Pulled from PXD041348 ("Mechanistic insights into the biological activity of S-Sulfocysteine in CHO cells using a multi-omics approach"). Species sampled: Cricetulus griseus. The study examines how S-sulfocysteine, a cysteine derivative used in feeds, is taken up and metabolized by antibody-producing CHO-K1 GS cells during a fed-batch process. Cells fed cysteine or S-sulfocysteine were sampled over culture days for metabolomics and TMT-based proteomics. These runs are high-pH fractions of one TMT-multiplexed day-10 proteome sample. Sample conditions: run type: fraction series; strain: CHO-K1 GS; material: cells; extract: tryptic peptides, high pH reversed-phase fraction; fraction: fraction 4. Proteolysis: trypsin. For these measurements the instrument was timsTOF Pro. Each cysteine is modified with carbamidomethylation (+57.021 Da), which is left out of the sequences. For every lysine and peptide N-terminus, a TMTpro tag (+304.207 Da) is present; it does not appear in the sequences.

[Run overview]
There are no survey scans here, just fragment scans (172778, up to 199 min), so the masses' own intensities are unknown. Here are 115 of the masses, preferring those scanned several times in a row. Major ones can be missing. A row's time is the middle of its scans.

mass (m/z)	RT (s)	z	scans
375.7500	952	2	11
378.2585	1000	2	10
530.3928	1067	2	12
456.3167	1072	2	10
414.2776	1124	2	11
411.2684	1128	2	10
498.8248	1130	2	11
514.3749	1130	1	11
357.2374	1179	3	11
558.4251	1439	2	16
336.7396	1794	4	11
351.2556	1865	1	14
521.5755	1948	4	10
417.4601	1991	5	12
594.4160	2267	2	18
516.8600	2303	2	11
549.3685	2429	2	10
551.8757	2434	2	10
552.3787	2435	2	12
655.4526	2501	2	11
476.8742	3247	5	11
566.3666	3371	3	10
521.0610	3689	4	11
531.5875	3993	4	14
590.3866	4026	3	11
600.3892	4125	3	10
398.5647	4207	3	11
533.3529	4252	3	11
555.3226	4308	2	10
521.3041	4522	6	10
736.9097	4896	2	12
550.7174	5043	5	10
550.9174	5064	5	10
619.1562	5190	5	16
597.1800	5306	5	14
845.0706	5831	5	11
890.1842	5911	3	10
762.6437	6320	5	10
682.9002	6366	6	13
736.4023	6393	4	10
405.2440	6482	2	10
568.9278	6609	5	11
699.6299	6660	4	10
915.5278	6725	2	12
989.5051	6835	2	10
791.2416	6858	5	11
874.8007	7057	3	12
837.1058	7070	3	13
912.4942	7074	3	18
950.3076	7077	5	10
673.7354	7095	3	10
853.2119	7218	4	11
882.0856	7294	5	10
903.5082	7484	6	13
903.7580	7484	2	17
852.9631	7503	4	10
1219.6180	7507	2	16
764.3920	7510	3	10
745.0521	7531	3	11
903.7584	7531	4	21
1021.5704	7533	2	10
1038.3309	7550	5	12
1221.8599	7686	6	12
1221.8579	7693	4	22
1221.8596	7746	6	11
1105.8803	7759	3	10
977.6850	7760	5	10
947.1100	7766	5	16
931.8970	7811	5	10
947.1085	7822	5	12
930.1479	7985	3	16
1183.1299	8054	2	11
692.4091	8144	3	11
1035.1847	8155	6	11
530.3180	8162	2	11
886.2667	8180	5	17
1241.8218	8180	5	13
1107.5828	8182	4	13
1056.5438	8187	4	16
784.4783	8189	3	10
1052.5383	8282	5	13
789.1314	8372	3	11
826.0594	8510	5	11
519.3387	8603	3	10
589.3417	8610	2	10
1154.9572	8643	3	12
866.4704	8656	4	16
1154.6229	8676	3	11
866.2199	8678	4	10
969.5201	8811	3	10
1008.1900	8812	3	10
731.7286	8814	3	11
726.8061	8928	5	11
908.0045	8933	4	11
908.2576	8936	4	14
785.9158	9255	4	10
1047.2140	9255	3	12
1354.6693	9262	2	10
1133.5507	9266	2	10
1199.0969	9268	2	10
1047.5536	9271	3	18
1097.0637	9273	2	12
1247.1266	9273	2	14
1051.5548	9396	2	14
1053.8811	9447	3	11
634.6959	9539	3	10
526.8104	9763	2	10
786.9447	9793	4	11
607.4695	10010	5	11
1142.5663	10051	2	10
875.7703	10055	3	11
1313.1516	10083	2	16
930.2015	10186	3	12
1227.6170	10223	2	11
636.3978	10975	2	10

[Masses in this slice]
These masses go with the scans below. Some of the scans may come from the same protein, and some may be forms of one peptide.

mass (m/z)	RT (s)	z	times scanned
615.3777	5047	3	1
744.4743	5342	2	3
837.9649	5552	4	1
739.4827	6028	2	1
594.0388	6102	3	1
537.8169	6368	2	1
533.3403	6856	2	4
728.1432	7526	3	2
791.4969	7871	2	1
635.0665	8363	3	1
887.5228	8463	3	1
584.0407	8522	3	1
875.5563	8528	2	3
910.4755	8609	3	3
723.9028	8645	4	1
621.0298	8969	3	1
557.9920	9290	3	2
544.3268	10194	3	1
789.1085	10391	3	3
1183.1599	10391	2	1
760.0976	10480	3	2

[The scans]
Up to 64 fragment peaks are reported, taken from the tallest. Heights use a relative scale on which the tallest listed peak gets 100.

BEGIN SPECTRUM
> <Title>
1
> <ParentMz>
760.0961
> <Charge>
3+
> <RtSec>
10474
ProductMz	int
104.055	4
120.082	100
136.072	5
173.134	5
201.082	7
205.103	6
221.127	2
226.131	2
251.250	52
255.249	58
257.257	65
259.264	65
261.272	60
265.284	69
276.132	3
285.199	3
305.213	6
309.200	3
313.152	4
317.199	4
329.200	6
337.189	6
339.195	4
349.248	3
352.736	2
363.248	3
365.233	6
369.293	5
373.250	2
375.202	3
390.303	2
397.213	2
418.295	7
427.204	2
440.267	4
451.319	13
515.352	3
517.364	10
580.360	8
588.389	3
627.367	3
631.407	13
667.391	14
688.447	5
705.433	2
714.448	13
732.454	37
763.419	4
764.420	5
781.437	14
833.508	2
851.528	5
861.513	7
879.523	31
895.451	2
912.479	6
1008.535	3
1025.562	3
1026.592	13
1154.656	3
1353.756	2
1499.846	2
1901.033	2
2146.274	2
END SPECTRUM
First choice: IVNTFFQVLMNSEK
Chance of being right: 99%
Peak labels: {"imm(M)": 104.055, "imm(F)": 120.082, "tag ion": 305.213, "internal FQV": 375.202, "a1": 390.303, "b1": 418.295, "y1": 451.319, "b2": 517.364, "y2": 580.360, "b3": 631.407, "y3": 667.391, "b4-H2O": 714.448, "b4": 732.454, "y4-H2O": 763.419, "y4": 781.437, "a5": 851.528, "b5-H2O": 861.513, "b5": 879.523, "y5-NH3": 895.451, "y5": 912.479, "y6-NH3": 1008.535, "y6": 1025.562, "b6": 1026.592, "b7": 1154.656}

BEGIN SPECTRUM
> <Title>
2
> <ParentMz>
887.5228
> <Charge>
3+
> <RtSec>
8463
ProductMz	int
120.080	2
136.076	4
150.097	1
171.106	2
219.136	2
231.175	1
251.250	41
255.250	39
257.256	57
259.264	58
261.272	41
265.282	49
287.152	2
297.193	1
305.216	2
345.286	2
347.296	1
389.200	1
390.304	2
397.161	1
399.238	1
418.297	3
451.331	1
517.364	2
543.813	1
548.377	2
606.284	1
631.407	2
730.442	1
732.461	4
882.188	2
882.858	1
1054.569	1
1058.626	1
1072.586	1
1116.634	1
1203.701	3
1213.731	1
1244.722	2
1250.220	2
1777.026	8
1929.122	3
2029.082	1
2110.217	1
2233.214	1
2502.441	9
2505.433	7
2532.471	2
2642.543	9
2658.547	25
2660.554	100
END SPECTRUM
First choice: IVNTPFQVLMNSEKK
Chance of being right: 90%
Peak labels: {"imm(F)": 120.080, "a1": 390.304, "b1": 418.297, "b2": 517.364, "b3": 631.407, "b4": 732.461, "y13++": 1072.586, "b8": 1203.701, "y5": 1213.731, "y11": 1929.122, "prec": 2660.554}

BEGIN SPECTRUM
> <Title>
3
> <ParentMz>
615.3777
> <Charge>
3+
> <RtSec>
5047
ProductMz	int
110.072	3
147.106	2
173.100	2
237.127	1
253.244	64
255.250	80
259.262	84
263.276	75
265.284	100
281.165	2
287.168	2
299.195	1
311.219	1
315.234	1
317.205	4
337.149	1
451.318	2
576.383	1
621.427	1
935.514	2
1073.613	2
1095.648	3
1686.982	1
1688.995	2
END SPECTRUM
First choice: KGWDQGLK
Chance of being right: 45%
Peak labels: {"y3++": 311.219, "y1": 451.318, "y3": 621.427, "b4": 1095.648}

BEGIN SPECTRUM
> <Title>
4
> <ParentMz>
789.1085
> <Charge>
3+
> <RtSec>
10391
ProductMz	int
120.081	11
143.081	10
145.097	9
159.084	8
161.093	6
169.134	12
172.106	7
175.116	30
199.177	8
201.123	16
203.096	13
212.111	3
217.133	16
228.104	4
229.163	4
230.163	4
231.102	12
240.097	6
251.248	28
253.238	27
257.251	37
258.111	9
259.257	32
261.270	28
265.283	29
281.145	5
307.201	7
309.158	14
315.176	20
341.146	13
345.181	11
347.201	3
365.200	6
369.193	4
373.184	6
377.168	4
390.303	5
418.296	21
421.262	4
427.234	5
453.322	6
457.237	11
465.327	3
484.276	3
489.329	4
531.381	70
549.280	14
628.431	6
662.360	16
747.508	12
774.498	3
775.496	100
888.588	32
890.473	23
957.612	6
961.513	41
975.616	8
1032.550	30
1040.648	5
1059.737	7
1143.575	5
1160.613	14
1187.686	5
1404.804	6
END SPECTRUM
First choice: ILPFLSTEQAADILMATAR
Chance of being right: 99%
Peak labels: {"imm(F)": 120.081, "internal AA": 143.081, "y1": 175.116, "internal LS": 201.123, "y3": 347.201, "a1": 390.303, "b1": 418.296, "b2": 531.381, "y5": 549.280, "b3": 628.431, "y6": 662.360, "a4": 747.508, "b4": 775.496, "b5": 888.588, "y8": 890.473, "b6-H2O": 957.612, "y9": 961.513, "b6": 975.616, "y10": 1032.550, "y11-NH3": 1143.575, "y11": 1160.613, "b8-H2O": 1187.686, "b10": 1404.804}

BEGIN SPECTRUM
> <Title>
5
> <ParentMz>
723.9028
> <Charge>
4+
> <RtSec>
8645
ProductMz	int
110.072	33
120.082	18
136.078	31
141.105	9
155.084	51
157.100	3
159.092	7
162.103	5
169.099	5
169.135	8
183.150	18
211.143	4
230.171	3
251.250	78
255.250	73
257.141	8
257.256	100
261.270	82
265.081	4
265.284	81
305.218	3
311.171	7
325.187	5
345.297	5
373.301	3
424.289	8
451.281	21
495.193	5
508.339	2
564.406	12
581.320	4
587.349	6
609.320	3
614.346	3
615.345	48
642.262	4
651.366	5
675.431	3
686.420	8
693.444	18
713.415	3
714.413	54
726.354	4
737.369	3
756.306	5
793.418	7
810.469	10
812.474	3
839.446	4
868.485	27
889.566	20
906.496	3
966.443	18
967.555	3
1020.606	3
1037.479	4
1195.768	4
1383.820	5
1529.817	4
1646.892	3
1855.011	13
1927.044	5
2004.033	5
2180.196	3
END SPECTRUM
First choice: FYVPGVAPINFHQNDPVEIK
Chance of being right: 90%
Peak labels: {"imm(H)": 110.072, "imm(F)": 120.082, "imm(Y)": 136.078, "internal PIN": 325.187, "a1": 424.289, "internal HQND": 495.193, "y2": 564.406, "a2": 587.349, "b2": 615.345, "y3-H2O": 675.431, "a3": 686.420, "y3": 693.444, "b3": 714.413, "internal PINFHQ": 737.369, "b5": 868.485, "y5": 889.566, "b6": 967.555, "b12": 1646.892, "y13": 1855.011, "b15": 2004.033}

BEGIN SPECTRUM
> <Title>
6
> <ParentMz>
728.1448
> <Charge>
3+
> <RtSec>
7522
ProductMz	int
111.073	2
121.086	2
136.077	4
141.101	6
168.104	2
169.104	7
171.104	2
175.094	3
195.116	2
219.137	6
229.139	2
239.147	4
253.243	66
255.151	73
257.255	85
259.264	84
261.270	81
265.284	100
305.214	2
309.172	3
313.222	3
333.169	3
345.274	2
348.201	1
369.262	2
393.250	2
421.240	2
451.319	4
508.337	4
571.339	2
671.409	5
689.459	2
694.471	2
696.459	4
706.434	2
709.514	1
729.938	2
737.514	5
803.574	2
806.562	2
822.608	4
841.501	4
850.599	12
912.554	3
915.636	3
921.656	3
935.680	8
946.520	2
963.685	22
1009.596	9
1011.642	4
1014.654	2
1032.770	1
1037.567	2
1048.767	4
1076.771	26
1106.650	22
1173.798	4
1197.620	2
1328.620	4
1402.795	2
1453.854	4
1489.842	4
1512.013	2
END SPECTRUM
First choice: KLIIPPALGYGK
Chance of being right: 99%
Peak labels: {"imm(Y)": 136.077, "tag ion": 305.214, "b1++": 369.262, "y1": 451.319, "y2": 508.337, "y3": 671.409, "a1": 709.514, "b1": 737.514, "a2": 822.608, "y5": 841.501, "b2": 850.599, "y6": 912.554, "a3": 935.680, "b3": 963.685, "y7": 1009.596, "a4": 1048.767, "b4": 1076.771, "y8": 1106.650, "b9": 1512.013}

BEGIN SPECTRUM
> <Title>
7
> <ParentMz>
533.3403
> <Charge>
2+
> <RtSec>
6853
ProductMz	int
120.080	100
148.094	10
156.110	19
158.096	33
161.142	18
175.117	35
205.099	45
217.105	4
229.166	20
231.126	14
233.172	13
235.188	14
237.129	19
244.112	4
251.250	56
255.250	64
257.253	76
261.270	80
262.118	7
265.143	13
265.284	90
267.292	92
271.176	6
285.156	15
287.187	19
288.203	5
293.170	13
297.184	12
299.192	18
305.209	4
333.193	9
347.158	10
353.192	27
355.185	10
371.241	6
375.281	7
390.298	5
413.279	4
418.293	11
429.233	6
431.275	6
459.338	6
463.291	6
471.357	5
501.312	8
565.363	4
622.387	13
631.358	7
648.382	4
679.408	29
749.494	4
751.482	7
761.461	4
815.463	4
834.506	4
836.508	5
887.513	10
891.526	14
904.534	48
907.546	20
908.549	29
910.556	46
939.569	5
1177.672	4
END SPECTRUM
First choice: LFGGVLR
Chance of being right: 99%
Peak labels: {"imm(F)": 120.080, "y1": 175.117, "y2-NH3": 271.176, "y2": 288.203, "a1": 390.298, "b1": 418.293, "y5": 501.312, "b2": 565.363, "b3": 622.387, "y6-NH3": 631.358, "y6": 648.382, "b4": 679.408}

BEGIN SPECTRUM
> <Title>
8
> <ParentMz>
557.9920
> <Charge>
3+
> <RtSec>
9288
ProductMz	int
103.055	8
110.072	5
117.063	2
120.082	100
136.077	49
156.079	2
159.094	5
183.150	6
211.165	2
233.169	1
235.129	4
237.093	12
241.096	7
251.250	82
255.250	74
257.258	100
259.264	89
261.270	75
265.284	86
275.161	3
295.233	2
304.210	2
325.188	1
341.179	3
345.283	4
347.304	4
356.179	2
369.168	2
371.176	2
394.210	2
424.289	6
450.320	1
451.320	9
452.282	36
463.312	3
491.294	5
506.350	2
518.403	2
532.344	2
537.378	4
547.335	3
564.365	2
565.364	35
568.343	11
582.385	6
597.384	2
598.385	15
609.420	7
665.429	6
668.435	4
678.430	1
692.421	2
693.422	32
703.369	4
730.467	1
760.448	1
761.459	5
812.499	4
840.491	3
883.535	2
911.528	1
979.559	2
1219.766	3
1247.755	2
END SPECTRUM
First choice: FLQFAYFK
Chance of being right: 90%
Peak labels: {"imm(F)": 120.082, "imm(Y)": 136.077, "a1": 424.289, "y1": 451.320, "b1": 452.282, "b2": 565.364, "y2": 598.385, "a3": 665.429, "b3": 693.422, "y3": 761.459, "a4": 812.499, "b4": 840.491, "a5": 883.535, "b5": 911.528, "y5": 979.559}

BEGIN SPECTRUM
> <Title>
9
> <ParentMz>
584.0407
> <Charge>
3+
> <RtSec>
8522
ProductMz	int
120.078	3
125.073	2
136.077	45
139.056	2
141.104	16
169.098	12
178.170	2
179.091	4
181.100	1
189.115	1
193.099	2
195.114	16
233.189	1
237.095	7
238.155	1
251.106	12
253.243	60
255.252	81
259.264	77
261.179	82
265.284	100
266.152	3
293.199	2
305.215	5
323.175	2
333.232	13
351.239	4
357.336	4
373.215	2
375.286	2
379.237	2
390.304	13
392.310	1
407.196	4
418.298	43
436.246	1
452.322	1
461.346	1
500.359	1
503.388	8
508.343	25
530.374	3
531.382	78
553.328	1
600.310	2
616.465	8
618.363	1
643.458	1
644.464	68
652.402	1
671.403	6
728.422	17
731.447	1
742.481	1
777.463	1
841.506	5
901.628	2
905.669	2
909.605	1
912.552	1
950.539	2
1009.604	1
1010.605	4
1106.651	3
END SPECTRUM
Against scan 6, the neutral mass is about 432.31 Da lighter. The peaks in common include that scan's y2, y3, y5, y6, y7 and y8. Shifted by that mass: that scan's b2 to 418.298 (b1 here), b3 to 531.382 (b2 here), b4 to 644.464 (b3 here).
First choice: LIIPPALGYGK
Chance of being right: 99%
Peak labels: {"imm(Y)": 136.077, "internal PPA": 266.152, "tag ion": 305.215, "a1": 390.304, "b1": 418.298, "a2": 503.388, "y2": 508.343, "b2": 531.382, "a3": 616.465, "b3": 644.464, "y3": 671.403, "y4": 728.422, "y5": 841.506, "b6": 909.605, "y6": 912.552, "y7": 1009.604, "y8": 1106.651}

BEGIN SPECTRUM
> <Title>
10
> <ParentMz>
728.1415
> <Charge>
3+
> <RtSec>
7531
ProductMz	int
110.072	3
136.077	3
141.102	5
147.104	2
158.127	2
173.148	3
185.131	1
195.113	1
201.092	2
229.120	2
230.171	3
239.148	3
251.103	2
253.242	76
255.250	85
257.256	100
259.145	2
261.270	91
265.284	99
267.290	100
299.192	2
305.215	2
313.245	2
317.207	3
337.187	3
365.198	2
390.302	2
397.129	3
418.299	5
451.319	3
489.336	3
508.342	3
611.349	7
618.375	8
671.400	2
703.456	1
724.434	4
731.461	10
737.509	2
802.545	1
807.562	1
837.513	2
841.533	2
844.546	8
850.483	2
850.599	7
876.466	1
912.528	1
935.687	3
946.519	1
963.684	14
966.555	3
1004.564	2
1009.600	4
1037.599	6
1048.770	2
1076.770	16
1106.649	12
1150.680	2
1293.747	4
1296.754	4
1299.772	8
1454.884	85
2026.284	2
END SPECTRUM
Same precursor as scan 6 and at about the same time. Shared peaks include scan 6's b2, b3, b4, y1, y2, y3, y7 and y8.
First choice: KLIIPPALGYGK
Chance of being right: 90%
Peak labels: {"imm(Y)": 136.077, "tag ion": 305.215, "y1": 451.319, "y2": 508.342, "y3": 671.400, "b1": 737.509, "b2": 850.599, "a3": 935.687, "b3": 963.684, "y7": 1009.600, "a4": 1048.770, "b4": 1076.770, "y8": 1106.649}
Likely also present: IAELLCK (2+, m/z 727.95): b2 489.336, y2 611.349, b3 618.375, y3 724.434, b4 731.461, y4 837.513, b5 844.546, y5 966.555, y6 1037.599

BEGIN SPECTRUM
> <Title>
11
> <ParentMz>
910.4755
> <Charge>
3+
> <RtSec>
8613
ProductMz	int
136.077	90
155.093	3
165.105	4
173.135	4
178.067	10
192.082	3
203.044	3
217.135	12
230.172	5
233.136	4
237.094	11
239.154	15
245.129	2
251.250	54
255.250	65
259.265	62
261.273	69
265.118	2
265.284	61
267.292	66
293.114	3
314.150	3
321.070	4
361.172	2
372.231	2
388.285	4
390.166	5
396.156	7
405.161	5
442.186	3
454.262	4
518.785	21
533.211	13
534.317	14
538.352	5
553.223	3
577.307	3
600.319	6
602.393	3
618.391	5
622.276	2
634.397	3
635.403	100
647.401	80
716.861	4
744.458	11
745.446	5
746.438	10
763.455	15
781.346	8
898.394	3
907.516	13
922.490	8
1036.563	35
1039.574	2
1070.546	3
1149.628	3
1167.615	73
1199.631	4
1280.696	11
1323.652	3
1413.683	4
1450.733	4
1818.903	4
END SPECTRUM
First choice: TQLPYEYYSLPFCQPSK
Chance of being right: 99%
Peak labels: {"imm(Y)": 136.077, "internal PF-CO": 217.135, "internal PF": 245.129, "internal YE-CO": 265.118, "internal YE": 293.114, "internal PYE": 390.166, "internal PFC": 405.161, "b2": 534.317, "y2": 538.352, "y3": 635.403, "b3": 647.401, "b4": 744.458, "y4-H2O": 745.446, "y4-NH3": 746.438, "y4": 763.455, "b5": 907.516, "b6": 1036.563, "y6": 1070.546, "y7": 1167.615, "b7": 1199.631, "y8": 1280.696}

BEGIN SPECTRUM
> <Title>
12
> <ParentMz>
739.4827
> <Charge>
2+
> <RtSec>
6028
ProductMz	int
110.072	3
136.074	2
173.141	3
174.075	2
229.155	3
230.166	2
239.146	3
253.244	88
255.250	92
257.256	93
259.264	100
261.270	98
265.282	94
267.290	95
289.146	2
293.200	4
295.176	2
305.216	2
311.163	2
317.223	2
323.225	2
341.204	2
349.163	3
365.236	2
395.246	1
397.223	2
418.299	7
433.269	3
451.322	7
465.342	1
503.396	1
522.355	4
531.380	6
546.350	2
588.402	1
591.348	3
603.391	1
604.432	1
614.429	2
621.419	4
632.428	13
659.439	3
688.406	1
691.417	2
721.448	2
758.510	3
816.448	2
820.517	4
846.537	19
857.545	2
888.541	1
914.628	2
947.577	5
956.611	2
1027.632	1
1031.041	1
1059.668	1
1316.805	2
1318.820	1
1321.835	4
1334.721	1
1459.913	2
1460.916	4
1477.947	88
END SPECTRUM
First choice: LITPQVAK
Chance of being right: 90%
Peak labels: {"tag ion": 305.216, "b1": 418.299, "y1": 451.322, "a2": 503.396, "y2": 522.355, "b2": 531.380, "a3": 604.432, "b3-H2O": 614.429, "y3": 621.419, "b3": 632.428, "y5": 846.537, "b5": 857.545, "y6": 947.577, "b6": 956.611, "b7": 1027.632, "prec": 1477.947}

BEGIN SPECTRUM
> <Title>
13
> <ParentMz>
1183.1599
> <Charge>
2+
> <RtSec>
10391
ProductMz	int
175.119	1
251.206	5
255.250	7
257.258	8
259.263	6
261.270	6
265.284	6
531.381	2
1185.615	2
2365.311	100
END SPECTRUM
First choice: ILPFLSTEQAADILMATAR
Chance of being right: 60%
Peak labels: {"y1": 175.119, "b2": 531.381, "prec": 2365.311}

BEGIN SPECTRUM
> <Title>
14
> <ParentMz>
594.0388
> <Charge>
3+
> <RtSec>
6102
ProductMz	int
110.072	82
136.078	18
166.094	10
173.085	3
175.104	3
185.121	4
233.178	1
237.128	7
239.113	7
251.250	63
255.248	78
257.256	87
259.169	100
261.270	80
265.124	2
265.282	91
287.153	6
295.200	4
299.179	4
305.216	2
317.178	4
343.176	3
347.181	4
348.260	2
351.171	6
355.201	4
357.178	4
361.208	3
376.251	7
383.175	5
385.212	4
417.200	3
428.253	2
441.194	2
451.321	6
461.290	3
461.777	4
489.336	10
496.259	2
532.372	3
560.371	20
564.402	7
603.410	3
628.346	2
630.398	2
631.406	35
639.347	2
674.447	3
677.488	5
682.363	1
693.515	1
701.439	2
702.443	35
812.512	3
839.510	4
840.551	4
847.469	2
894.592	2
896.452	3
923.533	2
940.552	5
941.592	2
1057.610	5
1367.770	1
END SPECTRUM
First choice: AIAAAHTYLLK
Chance of being right: 99%
Peak labels: {"imm(H)": 110.072, "imm(Y)": 136.078, "tag ion": 305.216, "a1": 348.260, "b1": 376.251, "y1": 451.321, "b7-H2O++": 461.777, "b2": 489.336, "a3": 532.372, "b3": 560.371, "y2": 564.402, "a4": 603.410, "b4": 631.406, "a5": 674.447, "y3": 677.488, "b5": 702.443, "b6": 839.510, "y4": 840.551, "b7": 940.552, "y5": 941.592}

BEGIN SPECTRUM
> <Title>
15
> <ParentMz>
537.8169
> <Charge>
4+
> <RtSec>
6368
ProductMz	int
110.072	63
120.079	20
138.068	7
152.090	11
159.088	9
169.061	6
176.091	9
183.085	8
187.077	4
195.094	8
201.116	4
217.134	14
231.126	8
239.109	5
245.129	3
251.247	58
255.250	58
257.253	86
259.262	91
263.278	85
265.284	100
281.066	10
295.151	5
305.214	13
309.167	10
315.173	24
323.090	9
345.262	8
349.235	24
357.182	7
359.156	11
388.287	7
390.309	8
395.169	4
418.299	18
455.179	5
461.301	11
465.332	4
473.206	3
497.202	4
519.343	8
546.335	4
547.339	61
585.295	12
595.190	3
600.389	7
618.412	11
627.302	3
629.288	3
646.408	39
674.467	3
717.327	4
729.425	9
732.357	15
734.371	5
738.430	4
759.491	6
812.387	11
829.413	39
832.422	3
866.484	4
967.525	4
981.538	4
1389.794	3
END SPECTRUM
First choice: IEVLQKPFICHR
Chance of being right: 99%
Peak labels: {"imm(H)": 110.072, "imm(F)": 120.079, "y2-NH3": 295.151, "tag ion": 305.214, "a1": 390.309, "b1": 418.299, "y3-NH3": 455.179, "a2": 519.343, "b2": 547.339, "y4": 585.295, "a3": 618.412, "b3": 646.408, "y5": 732.357, "b4": 759.491, "y6-NH3": 812.387, "y6": 829.413, "y8": 1389.794}

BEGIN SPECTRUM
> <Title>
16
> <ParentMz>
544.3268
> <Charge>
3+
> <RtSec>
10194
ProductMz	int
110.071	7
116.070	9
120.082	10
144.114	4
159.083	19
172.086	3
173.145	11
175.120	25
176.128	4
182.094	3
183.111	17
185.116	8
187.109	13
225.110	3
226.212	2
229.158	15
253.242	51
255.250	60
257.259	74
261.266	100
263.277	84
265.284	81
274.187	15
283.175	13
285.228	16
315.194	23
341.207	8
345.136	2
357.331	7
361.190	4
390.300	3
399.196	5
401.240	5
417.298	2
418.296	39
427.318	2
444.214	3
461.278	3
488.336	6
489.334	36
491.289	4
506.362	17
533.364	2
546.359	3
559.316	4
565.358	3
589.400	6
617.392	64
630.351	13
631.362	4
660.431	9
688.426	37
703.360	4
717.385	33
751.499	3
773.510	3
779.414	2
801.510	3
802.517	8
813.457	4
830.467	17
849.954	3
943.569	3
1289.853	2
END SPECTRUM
First choice: LAQALLSAVADVR
Chance of being right: 90%
Peak labels: {"y1": 175.120, "y2": 274.187, "a1": 390.300, "b1": 418.296, "b2": 489.334, "y5": 559.316, "a3": 589.400, "b3": 617.392, "y6": 630.351, "a4": 660.431, "b4": 688.426, "y7": 717.385, "b5": 801.510, "y8": 830.467}

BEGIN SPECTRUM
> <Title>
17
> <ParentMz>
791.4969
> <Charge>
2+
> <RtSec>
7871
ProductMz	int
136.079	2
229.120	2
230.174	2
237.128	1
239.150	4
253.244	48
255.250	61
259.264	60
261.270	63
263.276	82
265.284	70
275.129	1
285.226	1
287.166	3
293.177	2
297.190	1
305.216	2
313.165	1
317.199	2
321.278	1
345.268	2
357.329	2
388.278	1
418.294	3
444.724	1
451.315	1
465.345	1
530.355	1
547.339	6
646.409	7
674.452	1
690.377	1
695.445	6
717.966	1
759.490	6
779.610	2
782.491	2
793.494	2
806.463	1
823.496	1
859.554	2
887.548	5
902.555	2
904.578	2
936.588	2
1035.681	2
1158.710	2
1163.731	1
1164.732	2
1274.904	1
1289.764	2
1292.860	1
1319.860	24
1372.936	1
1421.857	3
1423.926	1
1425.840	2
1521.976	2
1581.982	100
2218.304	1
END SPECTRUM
Compared with scan 15, the neutral mass is about 566.26 Da lighter. The peaks in common include that scan's b1, b2, b3 and b4.
First choice: IEVLQKPF
Chance of being right: 85%
Peak labels: {"tag ion": 305.216, "b1": 418.294, "b2": 547.339, "b3": 646.409, "y3": 695.445, "b4": 759.490, "prec-H2O++": 782.491, "y4-NH3": 806.463, "y4": 823.496, "a5": 859.554, "b5": 887.548, "y5": 936.588, "b6": 1319.860, "prec": 1581.982}

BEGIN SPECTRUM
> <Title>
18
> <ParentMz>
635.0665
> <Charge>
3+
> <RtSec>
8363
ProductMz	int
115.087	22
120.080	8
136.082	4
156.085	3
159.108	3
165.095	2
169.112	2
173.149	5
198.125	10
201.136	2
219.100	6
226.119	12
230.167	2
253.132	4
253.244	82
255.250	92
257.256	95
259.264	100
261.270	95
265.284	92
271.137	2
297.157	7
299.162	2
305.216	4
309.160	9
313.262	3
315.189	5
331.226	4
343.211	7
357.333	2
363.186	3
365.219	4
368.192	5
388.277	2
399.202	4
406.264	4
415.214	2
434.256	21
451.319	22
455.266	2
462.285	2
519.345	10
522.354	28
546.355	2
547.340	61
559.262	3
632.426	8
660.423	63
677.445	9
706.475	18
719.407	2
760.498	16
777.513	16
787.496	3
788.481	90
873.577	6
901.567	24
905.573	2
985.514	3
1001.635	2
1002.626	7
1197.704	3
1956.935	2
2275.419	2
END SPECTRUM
First choice: ELLQIPQAALAK
Chance of being right: 99%
Peak labels: {"internal QAA": 271.137, "internal PQA": 297.157, "tag ion": 305.216, "internal PQAA": 368.192, "a1": 406.264, "b1": 434.256, "y1": 451.319, "a2": 519.345, "y2": 522.354, "b2": 547.340, "a3": 632.426, "b3": 660.423, "y4": 706.475, "y5": 777.513, "b4": 788.481, "b5": 901.567, "y6": 905.573, "y7": 1002.626, "b8": 1197.704}

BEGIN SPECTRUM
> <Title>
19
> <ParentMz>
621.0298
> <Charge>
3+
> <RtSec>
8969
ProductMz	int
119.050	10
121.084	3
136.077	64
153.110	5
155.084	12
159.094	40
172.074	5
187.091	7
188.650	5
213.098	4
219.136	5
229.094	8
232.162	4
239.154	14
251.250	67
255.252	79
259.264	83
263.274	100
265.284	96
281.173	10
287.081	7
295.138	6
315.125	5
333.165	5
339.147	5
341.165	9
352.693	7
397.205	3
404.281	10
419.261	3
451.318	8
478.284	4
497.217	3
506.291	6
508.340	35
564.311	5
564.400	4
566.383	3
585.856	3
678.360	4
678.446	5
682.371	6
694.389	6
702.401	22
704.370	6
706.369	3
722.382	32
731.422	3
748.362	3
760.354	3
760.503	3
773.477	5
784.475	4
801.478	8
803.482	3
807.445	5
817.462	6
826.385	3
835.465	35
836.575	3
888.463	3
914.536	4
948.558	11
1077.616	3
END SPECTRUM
First choice: VCGTLLEYLGK
Chance of being right: 99%
Peak labels: {"imm(Y)": 136.077, "b1": 404.281, "y1": 451.318, "y2": 508.340, "b2": 564.311, "a4": 694.389, "b4-H2O": 704.370, "b4": 722.382, "b5": 835.465}

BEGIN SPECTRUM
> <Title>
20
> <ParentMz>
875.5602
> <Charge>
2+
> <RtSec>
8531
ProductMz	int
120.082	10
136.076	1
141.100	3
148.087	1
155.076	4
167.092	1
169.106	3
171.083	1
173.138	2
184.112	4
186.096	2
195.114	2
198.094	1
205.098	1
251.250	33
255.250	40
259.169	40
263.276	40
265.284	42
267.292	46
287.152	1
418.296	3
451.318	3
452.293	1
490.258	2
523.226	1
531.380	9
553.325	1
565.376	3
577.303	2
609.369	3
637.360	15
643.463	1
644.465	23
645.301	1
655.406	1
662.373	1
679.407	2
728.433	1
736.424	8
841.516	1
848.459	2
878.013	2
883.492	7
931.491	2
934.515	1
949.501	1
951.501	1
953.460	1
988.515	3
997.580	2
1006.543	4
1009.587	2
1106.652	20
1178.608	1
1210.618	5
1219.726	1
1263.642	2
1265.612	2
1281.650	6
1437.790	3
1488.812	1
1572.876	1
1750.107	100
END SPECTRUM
Same neutral mass as scan 9, at another charge and at about the same time. The peaks in common include scan 9's b1, b2, b3, y4, y5, y7 and y8.
First choice: LIIPPALGYGK
Chance of being right: 90%
Peak labels: {"imm(Y)": 136.076, "b1": 418.296, "y1": 451.318, "b2": 531.380, "b3": 644.465, "y4": 728.433, "y5": 841.516, "y7": 1009.587, "y8": 1106.652, "y9": 1219.726, "prec": 1750.107}

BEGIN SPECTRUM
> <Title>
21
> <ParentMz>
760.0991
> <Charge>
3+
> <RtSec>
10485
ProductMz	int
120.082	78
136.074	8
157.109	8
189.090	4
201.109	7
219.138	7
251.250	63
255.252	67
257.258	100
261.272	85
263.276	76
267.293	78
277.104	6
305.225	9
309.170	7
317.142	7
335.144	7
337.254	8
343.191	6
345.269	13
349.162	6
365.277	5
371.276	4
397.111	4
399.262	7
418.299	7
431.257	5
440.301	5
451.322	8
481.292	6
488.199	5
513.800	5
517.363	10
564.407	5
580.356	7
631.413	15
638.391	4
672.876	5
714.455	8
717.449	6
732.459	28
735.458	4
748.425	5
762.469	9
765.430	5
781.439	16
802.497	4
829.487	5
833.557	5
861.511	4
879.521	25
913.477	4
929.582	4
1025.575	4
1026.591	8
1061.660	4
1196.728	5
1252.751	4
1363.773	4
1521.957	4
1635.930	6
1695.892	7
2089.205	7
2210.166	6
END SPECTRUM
The same precursor as scan 1 and at about the same time. The peaks in common include that scan's b3, b4, b5, b6, y1, y2, y4 and y6.
First choice: IVNTFFQVLMNSEK
Chance of being right: 99%
Peak labels: {"imm(F)": 120.082, "b1": 418.299, "y1": 451.322, "b2": 517.363, "y2": 580.356, "b3": 631.413, "b4-H2O": 714.455, "b4": 732.459, "y4": 781.439, "b5-H2O": 861.511, "b5": 879.521, "y6": 1025.575, "b6": 1026.591}

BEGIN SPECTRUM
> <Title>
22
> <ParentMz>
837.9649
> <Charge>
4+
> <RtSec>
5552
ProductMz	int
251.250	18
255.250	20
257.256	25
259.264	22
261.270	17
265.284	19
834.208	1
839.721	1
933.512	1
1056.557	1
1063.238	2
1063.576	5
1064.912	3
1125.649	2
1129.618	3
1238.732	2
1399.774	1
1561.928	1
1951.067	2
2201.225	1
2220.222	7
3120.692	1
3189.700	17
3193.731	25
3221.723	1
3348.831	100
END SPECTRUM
First choice: KCEVLCSQSSKPVTLTVEQSR
Chance of being right: 90%
Peak labels: {"y8": 933.512, "b4": 1125.649, "y10": 1129.618, "b5": 1238.732, "y11": 1561.928, "y15": 1951.067, "b11": 2220.222, "prec": 3348.831}

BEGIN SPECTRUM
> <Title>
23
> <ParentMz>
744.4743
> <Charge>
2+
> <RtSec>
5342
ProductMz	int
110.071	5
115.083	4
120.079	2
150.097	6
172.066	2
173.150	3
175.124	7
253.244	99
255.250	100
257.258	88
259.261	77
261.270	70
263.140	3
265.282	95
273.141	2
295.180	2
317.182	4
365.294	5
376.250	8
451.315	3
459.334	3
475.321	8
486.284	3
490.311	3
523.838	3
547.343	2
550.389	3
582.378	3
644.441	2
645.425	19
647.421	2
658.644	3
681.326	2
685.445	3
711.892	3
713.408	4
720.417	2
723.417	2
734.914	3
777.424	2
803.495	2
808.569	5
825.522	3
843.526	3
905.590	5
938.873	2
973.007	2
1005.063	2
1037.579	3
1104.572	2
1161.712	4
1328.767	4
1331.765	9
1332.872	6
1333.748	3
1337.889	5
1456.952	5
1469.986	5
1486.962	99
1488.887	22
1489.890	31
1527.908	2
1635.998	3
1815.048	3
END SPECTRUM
First choice: AVPIGTPPK
Chance of being right: 90%
Peak labels: {"b1": 376.250, "y1": 451.315, "b2": 475.321, "y3": 645.425, "b4": 685.445, "y5": 803.495, "b6-H2O": 825.522, "b6": 843.526}

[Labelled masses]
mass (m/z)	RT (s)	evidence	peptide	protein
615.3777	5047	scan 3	KGWDQGLK (only a guess)	Fkbp14, if the peptide is right
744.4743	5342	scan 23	AVPIGTPPK	Patl1
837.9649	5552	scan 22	KCEVLCSQSSKPVTLTVEQSR	Tm9sf4
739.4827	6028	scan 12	LITPQVAK	Patl1
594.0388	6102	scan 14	AIAAAHTYLLK	Crtap
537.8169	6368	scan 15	IEVLQKPFICHR	Fkbp14
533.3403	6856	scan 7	LFGGVLR	Crtap
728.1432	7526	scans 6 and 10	KLIIPPALGYGK	Fkbp14
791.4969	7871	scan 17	IEVLQKPF	Fkbp14
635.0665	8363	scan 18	ELLQIPQAALAK	Patl1
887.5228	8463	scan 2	IVNTPFQVLMNSEKK	Tm9sf4
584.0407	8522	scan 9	LIIPPALGYGK	Fkbp14
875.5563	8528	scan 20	LIIPPALGYGK	Fkbp14
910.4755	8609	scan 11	TQLPYEYYSLPFCQPSK	Tm9sf4
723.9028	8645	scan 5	FYVPGVAPINFHQNDPVEIK	Tm9sf4
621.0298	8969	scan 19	VCGTLLEYLGK	SPRY domain-containing protein 3 (G3IKL9)
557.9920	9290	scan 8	FLQFAYFK	Crtap
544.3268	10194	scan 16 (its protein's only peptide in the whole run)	LAQALLSAVADVR	Pigb (rests on one peptide)
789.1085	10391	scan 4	ILPFLSTEQAADILMATAR	Patl1
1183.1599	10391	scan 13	ILPFLSTEQAADILMATAR (uncertain)	Patl1, if the peptide is right
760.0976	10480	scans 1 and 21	IVNTFFQVLMNSEK	a variant or close relative of Tm9sf4

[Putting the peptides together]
- Scans 1, 2, 5, 11, 21 and 22: 5 peptides of Transmembrane 9 superfamily member (Tm9sf4, A0A9J7G615) or of its close relatives.
- Scans 4, 12, 18 and 23: 4 peptides of Protein PAT1 homolog 1 (Patl1, A0A9J7GWY9). These scans cover residues 190-198, 462-469, 601-619 and 725-736 of its 771 residues. Scan 13 may belong here too.
- Scans 6, 9, 10, 15, 17 and 20: 4 peptides of peptidylprolyl isomerase (Fkbp14, A0A9J7KCM6). These scans cover residues 29-40 and 129-140 of its 238 residues. Scan 3 may belong here too.
- Scans 7, 8 and 14: 3 peptides of Cartilage-associated protein (Crtap, A0A9J7FY62). These scans cover residues 180-186, 222-229 and 236-246 of its 473 residues.